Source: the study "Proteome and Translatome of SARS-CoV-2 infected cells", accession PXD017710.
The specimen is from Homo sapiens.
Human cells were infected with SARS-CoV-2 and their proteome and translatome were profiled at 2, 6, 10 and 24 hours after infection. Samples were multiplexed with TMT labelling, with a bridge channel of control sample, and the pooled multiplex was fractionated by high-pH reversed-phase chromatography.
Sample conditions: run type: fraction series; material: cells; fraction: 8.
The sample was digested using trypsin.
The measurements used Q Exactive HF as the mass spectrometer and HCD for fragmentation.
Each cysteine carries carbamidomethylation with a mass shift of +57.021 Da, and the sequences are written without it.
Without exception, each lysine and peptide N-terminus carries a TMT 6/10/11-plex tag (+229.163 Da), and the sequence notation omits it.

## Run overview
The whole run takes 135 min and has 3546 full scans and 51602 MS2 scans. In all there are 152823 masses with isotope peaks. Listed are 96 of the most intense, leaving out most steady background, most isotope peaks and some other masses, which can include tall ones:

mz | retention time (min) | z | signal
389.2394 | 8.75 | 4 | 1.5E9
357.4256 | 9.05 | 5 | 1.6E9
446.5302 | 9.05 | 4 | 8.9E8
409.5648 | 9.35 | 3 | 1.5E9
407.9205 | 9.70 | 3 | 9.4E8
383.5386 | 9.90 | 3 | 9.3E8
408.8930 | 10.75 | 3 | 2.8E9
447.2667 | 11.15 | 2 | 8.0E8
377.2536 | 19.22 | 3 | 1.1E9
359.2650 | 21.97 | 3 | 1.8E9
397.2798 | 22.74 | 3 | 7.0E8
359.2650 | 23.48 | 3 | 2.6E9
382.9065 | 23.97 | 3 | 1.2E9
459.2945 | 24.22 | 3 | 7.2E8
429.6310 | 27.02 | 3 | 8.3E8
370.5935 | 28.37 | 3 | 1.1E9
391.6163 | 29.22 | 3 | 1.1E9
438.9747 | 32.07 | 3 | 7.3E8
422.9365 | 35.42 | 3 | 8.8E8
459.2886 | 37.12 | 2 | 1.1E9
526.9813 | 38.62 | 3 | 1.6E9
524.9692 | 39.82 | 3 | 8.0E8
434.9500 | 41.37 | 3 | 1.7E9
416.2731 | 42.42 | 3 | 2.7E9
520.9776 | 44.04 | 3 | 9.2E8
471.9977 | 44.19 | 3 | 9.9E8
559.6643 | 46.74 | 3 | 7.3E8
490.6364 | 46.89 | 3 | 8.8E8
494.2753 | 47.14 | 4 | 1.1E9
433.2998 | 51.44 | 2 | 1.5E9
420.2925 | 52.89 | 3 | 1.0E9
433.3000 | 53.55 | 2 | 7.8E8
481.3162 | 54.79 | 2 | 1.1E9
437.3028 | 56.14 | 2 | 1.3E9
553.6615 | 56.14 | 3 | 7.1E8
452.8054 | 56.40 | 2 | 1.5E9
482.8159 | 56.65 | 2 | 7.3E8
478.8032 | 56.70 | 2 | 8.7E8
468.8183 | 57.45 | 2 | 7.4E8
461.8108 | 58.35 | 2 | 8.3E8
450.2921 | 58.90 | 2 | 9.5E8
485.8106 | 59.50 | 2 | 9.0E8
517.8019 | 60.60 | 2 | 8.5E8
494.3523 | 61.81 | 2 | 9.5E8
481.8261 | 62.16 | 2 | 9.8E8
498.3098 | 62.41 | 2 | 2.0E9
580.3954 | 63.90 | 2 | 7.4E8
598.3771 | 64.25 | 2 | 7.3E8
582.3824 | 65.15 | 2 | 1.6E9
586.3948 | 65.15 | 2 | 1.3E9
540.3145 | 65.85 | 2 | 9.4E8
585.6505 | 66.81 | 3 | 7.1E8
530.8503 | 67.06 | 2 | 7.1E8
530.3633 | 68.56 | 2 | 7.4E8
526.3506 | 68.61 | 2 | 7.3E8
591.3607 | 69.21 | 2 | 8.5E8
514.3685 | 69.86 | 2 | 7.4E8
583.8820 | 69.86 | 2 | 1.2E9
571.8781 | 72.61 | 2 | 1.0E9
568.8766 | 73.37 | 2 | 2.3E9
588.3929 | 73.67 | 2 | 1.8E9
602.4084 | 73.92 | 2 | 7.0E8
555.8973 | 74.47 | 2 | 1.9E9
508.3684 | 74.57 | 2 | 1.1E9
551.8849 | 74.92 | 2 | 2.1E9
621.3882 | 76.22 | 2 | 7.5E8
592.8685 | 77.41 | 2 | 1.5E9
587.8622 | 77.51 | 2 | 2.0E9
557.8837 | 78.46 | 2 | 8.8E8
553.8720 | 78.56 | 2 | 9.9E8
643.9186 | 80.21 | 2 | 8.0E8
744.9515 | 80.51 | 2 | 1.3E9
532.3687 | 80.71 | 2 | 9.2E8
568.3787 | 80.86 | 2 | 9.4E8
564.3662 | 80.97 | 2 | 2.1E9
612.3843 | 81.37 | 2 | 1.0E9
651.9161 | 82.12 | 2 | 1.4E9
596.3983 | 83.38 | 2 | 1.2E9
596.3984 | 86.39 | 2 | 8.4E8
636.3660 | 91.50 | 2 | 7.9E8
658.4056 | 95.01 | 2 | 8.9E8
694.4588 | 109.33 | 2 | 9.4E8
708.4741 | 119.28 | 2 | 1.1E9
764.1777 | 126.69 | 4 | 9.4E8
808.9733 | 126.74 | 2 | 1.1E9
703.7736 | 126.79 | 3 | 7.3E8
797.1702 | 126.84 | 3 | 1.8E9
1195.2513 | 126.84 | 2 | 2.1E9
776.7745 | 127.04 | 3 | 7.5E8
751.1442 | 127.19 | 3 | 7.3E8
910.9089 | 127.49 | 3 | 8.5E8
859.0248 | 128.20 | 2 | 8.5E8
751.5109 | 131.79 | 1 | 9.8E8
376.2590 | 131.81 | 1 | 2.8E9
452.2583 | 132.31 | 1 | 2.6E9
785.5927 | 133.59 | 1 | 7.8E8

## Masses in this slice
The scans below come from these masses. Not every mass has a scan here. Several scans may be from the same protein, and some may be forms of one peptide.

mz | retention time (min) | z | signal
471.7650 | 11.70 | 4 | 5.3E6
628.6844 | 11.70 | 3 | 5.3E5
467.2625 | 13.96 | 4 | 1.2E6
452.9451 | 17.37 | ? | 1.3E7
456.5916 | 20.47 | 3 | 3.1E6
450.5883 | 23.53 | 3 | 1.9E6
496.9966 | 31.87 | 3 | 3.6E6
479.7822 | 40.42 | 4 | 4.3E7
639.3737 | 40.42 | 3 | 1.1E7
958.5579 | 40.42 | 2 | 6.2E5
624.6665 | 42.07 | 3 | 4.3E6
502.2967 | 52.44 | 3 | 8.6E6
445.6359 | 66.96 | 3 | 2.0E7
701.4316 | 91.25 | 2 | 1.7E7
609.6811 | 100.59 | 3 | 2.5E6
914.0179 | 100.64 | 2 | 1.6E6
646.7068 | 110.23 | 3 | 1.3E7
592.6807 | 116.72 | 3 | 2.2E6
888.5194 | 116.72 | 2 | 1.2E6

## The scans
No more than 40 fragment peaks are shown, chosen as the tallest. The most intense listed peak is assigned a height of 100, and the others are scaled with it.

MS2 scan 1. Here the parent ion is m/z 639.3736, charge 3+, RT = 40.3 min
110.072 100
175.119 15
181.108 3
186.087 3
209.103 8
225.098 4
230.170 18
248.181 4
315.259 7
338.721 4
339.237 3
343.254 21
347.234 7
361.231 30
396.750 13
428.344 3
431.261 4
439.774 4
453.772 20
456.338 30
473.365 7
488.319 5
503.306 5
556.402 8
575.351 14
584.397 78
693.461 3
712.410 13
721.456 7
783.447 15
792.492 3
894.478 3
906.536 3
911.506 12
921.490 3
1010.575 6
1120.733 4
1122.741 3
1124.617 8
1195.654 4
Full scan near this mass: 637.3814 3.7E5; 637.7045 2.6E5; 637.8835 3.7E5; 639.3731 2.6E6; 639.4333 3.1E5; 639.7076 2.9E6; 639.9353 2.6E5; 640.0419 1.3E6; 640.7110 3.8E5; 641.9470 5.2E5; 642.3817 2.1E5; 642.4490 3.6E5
Assignment: LIQHANVQAHSSLIR, very high, 99%
Source protein: Syntaxin-binding protein 2 (STXBP2, Q15833)
Interpreted peaks:
  175.119 y1 +R
  488.319 y4 +SLI
  575.351 y5 +S
  712.410 y6 +H
  783.447 y7 +A
  911.506 y8 +Q
  1010.575 y9 +V
  1124.617 y10 +N
  1195.654 y11 +A
  343.254 b1 +L
  456.338 b2 +I
  584.397 b3 +Q
  721.456 b4 +H
  361.231 b4++
  792.492 b5 +A
  396.750 b5++
  906.536 b6 +N
  453.772 b6++
  503.306 b7++ +V
  894.478 y8-NH3
  315.259 a1
  428.344 a2
  556.402 a3
  693.461 a4
  181.108 internal HA-CO
  186.087 internal AN
  209.103 internal HA
  225.098 internal HS
  110.072 imm(H)
  230.170 cleaved tag

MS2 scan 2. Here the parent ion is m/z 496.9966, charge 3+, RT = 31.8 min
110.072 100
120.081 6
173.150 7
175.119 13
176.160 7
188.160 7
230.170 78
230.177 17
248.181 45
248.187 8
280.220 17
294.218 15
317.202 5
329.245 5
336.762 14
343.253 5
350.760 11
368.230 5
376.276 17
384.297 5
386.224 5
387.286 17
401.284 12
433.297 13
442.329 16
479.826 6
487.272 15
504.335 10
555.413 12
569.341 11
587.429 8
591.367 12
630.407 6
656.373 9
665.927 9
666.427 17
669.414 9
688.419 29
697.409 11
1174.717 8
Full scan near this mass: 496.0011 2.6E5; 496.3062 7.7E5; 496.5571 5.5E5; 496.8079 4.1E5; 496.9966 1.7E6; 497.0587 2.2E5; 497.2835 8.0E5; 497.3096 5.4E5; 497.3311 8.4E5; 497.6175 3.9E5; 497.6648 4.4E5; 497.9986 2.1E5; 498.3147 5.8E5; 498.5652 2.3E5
Assignment: KLTPSAGK, very high, 99%
Source protein: Proliferation marker protein Ki-67 (MKI67, P46013)
Interpreted peaks:
  376.276 y1 +K
  433.297 y2 +G
  504.335 y3 +A
  591.367 y4 +S
  688.419 y5 +P
  587.429 b1 +K
  294.218 b1++
  350.760 b2++ +L
  401.284 b3++ +T
  230.170 cleaved tag

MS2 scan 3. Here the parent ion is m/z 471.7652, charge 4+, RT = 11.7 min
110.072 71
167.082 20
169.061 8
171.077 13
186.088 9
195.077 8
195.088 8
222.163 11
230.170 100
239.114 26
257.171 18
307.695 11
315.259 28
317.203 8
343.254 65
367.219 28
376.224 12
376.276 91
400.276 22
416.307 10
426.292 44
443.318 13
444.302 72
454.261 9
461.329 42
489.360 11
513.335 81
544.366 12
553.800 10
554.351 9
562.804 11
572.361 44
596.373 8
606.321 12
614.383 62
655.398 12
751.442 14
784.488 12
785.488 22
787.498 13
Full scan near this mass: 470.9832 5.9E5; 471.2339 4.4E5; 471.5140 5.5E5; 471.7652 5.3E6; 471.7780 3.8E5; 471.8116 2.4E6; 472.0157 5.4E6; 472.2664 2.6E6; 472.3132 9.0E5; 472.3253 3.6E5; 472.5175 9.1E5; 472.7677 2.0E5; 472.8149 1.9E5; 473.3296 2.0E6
Assignment: LTQTSGQSTHTHK, very high, 99%
Source protein: Proliferation marker protein Ki-67 (MKI67, P46013)
Interpreted peaks:
  376.276 y1 +K
  513.335 y2 +H
  257.171 y2++
  614.383 y3 +T
  307.695 y3++
  751.442 y4 +H
  376.224 y4++
  562.804 y8++
  606.321 y9++ +S
  343.254 b1 +L
  444.302 b2 +T
  572.361 b3 +Q
  596.373 y3-H2O
  367.219 y4-H2O++
  553.800 y8-H2O++
  426.292 b2-H2O
  554.351 b3-H2O
  655.398 b4-H2O
  315.259 a1
  416.307 a2
  544.366 a3
  186.088 internal GQ
  239.114 internal TH
  110.072 imm(H)
  230.170 cleaved tag

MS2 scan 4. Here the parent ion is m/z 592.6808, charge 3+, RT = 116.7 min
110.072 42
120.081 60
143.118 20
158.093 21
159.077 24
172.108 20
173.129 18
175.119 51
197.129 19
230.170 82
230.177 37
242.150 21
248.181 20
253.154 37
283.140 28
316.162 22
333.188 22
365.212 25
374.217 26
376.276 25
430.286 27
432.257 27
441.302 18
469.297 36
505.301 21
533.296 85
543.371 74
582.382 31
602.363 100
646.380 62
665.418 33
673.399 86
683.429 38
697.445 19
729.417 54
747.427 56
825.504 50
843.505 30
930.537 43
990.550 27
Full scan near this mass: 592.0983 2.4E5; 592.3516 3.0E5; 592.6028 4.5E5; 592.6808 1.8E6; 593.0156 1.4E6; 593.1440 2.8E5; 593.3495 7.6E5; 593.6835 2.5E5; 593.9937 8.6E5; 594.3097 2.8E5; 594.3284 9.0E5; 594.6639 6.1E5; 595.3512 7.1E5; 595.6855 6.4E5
Assignment: M[+15.9949]GVITVSGLAGLVSAR, very high, 99%
Source protein: MICOS complex subunit MIC27 (APOOL, Q6UXV4)
Interpreted peaks:
  175.119 y1 +R
  333.188 y3 +SA
  432.257 y4 +V
  602.363 y6 +GL
  673.399 y7 +A
  843.505 y9 +GL
  930.537 y10 +S
  533.296 b3 +M[+15.9949]GV
  646.380 b4 +I
  747.427 b5 +T
  990.550 b8 +VSG
  158.093 y1-NH3
  316.162 y3-NH3
  469.297 b3-CH4SO
  582.382 b4-CH4SO
  683.429 b5-CH4SO
  729.417 b5-H2O
  505.301 a3
  159.077 internal SA
  242.150 internal GLA
  230.170 cleaved tag

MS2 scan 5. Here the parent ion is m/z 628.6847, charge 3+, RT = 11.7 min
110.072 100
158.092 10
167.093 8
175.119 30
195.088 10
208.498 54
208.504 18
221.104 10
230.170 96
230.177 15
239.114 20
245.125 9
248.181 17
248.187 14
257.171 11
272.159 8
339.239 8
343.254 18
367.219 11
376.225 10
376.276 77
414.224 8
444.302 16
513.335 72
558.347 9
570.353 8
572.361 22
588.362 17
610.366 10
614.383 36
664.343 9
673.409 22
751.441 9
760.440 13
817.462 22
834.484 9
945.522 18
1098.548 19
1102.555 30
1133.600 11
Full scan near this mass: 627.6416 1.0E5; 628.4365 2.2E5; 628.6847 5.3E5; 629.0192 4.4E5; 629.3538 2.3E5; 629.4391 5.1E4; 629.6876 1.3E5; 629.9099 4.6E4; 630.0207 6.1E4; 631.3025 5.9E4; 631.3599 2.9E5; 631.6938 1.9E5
The same neutral mass as scan 3, in a different charge state and at about the same time. The peaks in common include scan 3's b2, b3, y1, y2, y2++, y3, y4 and y4++.
Assignment: LTQTSGQSTHTHK, very high, 99%
Source protein: Proliferation marker protein Ki-67 (MKI67, P46013)
Interpreted peaks:
  376.276 y1 +K
  513.335 y2 +H
  257.171 y2++
  614.383 y3 +T
  751.441 y4 +H
  376.225 y4++
  343.254 b1 +L
  444.302 b2 +T
  572.361 b3 +Q
  673.409 b4 +T
  760.440 b5 +S
  817.462 b6 +G
  945.522 b7 +Q
  1133.600 b9 +ST
  367.219 y4-H2O++
  834.484 y5-H2O
  221.104 internal TH-H2O
  239.114 internal TH
  110.072 imm(H)
  230.170 cleaved tag

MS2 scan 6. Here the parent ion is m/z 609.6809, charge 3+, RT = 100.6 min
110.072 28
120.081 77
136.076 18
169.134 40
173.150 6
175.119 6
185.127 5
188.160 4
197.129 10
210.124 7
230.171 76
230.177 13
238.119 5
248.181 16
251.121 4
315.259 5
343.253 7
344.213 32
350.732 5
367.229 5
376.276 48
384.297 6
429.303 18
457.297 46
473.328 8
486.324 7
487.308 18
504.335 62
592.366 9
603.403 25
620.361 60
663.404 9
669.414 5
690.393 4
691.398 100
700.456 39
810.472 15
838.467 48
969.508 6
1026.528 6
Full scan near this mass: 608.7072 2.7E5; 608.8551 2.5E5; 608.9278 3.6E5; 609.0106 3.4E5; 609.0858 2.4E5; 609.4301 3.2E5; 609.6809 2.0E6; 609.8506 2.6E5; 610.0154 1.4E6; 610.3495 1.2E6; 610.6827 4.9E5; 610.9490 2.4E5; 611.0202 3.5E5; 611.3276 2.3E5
Assignment: NIYAFMGTPVQK, very high, 99%
Source protein: Proliferation marker protein Ki-67 (MKI67, P46013)
Interpreted peaks:
  376.276 y1 +K
  504.335 y2 +Q
  603.403 y3 +V
  700.456 y4 +P
  350.732 y4++
  344.213 b1 +N
  457.297 b2 +I
  620.361 b3 +Y
  691.398 b4 +A
  838.467 b5 +F
  969.508 b6 +M
  1026.528 b7 +G
  486.324 y2-H2O
  487.308 y2-NH3
  429.303 a2
  592.366 a3
  663.404 a4
  810.472 a5
  169.134 internal PV-CO
  197.129 internal PV
  120.081 imm(F)
  136.076 imm(Y)
  230.171 cleaved tag

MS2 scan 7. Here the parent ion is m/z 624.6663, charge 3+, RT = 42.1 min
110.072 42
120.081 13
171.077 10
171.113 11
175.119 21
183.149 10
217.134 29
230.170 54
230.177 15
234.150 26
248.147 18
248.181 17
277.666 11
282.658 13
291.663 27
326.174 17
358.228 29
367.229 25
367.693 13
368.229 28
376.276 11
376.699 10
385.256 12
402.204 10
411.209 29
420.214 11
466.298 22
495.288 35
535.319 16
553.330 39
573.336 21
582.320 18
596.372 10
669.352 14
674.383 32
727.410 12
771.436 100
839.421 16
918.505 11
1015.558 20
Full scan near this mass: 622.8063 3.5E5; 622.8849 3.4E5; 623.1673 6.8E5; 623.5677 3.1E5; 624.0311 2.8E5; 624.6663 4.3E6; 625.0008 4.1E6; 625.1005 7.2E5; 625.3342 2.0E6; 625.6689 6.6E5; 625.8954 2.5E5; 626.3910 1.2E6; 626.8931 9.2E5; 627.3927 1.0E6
Assignment: QHSSTSPFPTSTPLR, very high, 99%
Source protein: Chromatin assembly factor 1 subunit A (CHAF1A, Q13111)
Interpreted peaks:
  175.119 y1 +R
  385.256 y3 +PL
  573.336 y5 +ST
  674.383 y6 +T
  771.436 y7 +P
  918.505 y8 +F
  1015.558 y9 +P
  358.228 b1 +Q
  495.288 b2 +H
  248.147 b2++
  582.320 b3 +S
  291.663 b3++
  669.352 b4 +S
  368.229 y3-NH3
  282.658 b3-H2O++
  326.174 b4-H2O++
  376.699 b5-H2O++
  839.421 b6-H2O
  420.214 b6-H2O++
  110.072 imm(H)
  120.081 imm(F)
  230.170 cleaved tag

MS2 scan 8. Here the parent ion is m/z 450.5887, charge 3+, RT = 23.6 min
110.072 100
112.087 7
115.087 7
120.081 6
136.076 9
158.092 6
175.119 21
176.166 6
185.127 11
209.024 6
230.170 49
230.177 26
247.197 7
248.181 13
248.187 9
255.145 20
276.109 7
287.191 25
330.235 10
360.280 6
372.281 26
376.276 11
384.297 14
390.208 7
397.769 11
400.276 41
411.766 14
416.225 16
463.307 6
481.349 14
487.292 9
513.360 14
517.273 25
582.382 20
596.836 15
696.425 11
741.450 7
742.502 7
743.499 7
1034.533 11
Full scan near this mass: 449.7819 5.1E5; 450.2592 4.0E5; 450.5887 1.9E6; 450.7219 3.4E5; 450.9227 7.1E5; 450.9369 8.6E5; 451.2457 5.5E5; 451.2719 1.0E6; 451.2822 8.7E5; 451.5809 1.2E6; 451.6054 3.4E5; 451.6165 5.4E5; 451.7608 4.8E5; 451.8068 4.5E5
Assignment: GLLS[-18.0106]NHTGSPR, high, 90%
Source protein: Chromatin assembly factor 1 subunit A (CHAF1A, Q13111)
Interpreted peaks:
  175.119 y1 +R
  416.225 y4 +GSP
  517.273 y5 +T
  287.191 b1 +G
  400.276 b2 +L
  513.360 b3 +L
  582.382 b4 +S[-18.0106]
  696.425 b5 +N
  158.092 y1-NH3
  255.145 y2-NH3
  372.281 a2
  110.072 imm(H)
  112.087 imm(R-NH3)
  230.170 cleaved tag

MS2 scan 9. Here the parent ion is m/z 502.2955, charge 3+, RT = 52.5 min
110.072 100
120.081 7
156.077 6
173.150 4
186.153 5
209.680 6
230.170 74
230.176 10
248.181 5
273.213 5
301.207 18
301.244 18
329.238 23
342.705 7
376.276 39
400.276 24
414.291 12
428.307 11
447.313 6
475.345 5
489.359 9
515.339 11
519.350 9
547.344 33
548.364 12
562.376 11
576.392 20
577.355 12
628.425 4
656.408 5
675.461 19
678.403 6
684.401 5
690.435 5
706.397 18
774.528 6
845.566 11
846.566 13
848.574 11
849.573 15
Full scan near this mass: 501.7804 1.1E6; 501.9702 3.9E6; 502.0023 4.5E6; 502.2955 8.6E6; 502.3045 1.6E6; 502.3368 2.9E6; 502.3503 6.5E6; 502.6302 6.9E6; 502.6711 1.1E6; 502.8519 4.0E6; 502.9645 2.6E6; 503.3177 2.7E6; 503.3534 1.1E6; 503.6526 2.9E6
Assignment: AVFHMQSVK, very high, 99%
Source protein: RING finger protein unkempt homolog (UNK, Q9C0B0)
Interpreted peaks:
  376.276 y1 +K
  475.345 y2 +V
  562.376 y3 +S
  690.435 y4 +Q
  301.207 b1 +A
  400.276 b2 +V
  547.344 b3 +F
  684.401 b4 +H
  342.705 b4++
  273.213 a1
  519.350 a3
  656.408 a4
  110.072 imm(H)
  120.081 imm(F)
  230.170 cleaved tag

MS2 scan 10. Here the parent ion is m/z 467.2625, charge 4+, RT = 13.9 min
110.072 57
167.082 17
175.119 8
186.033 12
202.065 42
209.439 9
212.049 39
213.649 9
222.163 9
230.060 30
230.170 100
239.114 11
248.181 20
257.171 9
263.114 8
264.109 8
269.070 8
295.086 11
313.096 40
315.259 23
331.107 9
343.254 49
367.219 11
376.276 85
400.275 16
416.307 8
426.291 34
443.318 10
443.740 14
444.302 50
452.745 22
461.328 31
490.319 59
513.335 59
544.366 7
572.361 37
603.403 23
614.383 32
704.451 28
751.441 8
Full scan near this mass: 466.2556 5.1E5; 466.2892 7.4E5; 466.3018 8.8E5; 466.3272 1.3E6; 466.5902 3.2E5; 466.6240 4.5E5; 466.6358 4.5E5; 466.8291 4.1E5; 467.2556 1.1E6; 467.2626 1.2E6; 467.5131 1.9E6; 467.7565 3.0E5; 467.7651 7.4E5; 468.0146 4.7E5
Assignment: LTQTSGQS[-18.0106]THTHK, very low, 35%; LTQTS[-18.0106]GQSTHTHK, very low, 35%; LTQTSGQST[-18.0106]HTHK, very low, 10%; LTQT[-18.0106]SGQSTHTHK, very low, 10%
Same sequence; the site is what is uncertain.
Source protein: Proliferation marker protein Ki-67 (MKI67, P46013)
Interpreted peaks for the leading candidate:
  376.276 y1 +K
  513.335 y2 +H
  257.171 y2++
  614.383 y3 +T
  751.441 y4 +H
  343.254 b1 +L
  444.302 b2 +T
  572.361 b3 +Q
  367.219 y4-H2O++
  452.745 y6-NH3++
  426.291 b2-H2O
  315.259 a1
  416.307 a2
  544.366 a3
  239.114 internal TH
  110.072 imm(H)
  230.170 cleaved tag

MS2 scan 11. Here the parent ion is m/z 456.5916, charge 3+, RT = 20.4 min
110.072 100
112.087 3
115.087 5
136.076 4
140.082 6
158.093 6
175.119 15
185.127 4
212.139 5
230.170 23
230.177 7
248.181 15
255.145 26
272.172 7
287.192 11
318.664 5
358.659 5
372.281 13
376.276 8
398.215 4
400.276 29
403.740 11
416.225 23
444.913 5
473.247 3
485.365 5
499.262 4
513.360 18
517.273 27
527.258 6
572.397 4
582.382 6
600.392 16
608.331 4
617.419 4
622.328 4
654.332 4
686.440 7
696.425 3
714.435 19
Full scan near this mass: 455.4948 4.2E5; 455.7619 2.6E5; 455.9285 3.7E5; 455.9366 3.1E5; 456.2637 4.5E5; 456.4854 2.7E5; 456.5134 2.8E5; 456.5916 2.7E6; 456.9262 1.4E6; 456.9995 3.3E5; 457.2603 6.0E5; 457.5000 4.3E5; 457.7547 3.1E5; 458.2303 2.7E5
Compared with scan 8, this peptide measures about 18.01 Da heavier. The peaks in common include scan 8's b1, b2, b3, y1, y4 and y5. Shifted by that mass: scan 8's b4 to 600.392, b5 to 714.435.
Assignment: GLLSNHTGSPR, very high, 99%
Source protein: Chromatin assembly factor 1 subunit A (CHAF1A, Q13111)
Interpreted peaks:
  175.119 y1 +R
  272.172 y2 +P
  416.225 y4 +GS
  517.273 y5 +T
  654.332 y6 +H
  287.192 b1 +G
  400.276 b2 +L
  513.360 b3 +L
  600.392 b4 +S
  714.435 b5 +N
  158.093 y1-NH3
  255.145 y2-NH3
  398.215 y4-H2O
  499.262 y5-H2O
  318.664 y6-H2O++
  582.382 b4-H2O
  696.425 b5-H2O
  372.281 a2
  485.365 a3
  572.397 a4
  686.440 a5
  110.072 imm(H)
  112.087 imm(R-NH3)
  230.170 cleaved tag

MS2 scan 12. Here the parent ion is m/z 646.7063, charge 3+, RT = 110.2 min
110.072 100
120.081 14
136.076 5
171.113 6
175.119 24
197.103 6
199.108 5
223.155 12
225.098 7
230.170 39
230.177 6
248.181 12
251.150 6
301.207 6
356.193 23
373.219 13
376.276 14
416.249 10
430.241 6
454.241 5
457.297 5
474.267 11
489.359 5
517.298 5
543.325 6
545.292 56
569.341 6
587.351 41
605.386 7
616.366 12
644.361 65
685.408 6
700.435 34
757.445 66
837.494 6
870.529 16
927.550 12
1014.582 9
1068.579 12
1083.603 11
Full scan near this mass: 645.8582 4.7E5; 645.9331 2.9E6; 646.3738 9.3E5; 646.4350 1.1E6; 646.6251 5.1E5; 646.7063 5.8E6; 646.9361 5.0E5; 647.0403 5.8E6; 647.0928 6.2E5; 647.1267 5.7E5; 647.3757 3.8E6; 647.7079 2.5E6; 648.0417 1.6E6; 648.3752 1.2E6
Assignment: WEVLIGSSHILTPTR, very high, 99%
Source protein: Syntaxin-binding protein 2 (STXBP2, Q15833)
Interpreted peaks:
  175.119 y1 +R
  373.219 y3 +PT
  474.267 y4 +T
  587.351 y5 +L
  700.435 y6 +I
  837.494 y7 +H
  1068.579 y10 +GSS
  416.249 b1 +W
  545.292 b2 +E
  644.361 b3 +V
  757.445 b4 +L
  870.529 b5 +I
  927.550 b6 +G
  1014.582 b7 +S
  356.193 y3-NH3
  569.341 y5-H2O
  1083.603 b8-H2O
  517.298 a2
  616.366 a3
  171.113 internal IG
  197.103 internal SH-CO
  199.108 internal TP
  223.155 internal HI-CO
  225.098 internal SH
  251.150 internal HI
  110.072 imm(H)
  230.170 cleaved tag

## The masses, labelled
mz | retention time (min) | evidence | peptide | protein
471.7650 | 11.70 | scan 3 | LTQTSGQSTHTHK | MKI67
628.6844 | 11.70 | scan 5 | LTQTSGQSTHTHK | MKI67
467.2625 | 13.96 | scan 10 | LTQTSGQS[-18.0106]THTHK (site uncertain) | MKI67
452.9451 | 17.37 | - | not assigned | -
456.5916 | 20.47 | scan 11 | GLLSNHTGSPR | CHAF1A
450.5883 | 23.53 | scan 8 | GLLS[-18.0106]NHTGSPR | CHAF1A
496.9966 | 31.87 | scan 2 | KLTPSAGK | MKI67
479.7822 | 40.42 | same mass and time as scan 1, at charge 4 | LIQHANVQAHSSLIR | STXBP2
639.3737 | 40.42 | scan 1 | LIQHANVQAHSSLIR | STXBP2
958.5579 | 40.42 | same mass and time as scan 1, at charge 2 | LIQHANVQAHSSLIR | STXBP2
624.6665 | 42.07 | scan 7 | QHSSTSPFPTSTPLR | CHAF1A
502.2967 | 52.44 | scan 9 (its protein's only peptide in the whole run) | AVFHMQSVK | UNK (rests on one peptide)
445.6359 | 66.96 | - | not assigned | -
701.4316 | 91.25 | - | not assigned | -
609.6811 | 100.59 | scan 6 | NIYAFMGTPVQK | MKI67
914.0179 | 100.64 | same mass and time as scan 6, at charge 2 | NIYAFMGTPVQK | MKI67
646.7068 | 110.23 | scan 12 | WEVLIGSSHILTPTR | STXBP2
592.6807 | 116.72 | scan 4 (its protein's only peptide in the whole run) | M[+15.9949]GVITVSGLAGLVSAR | APOOL (rests on one peptide)
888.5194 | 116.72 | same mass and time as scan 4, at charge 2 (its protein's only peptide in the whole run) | M[+15.9949]GVITVSGLAGLVSAR | APOOL (rests on one peptide)

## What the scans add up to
- Scans 1 and 12: 2 peptides of Syntaxin-binding protein 2 (STXBP2, Q15833). These scans cover residues 425-439 and 561-575 of its 593 residues.
- Scans 2, 3, 5, 6 and 10: 3 peptides of Proliferation marker protein Ki-67 (MKI67, P46013). These scans cover residues 1165-1172, 1550-1561 and 2622-2634 of its 3256 residues.
- Scans 7, 8 and 11: 2 peptides of Chromatin assembly factor 1 subunit A (CHAF1A, Q13111). These scans cover residues 305-319 and 764-774 of its 956 residues.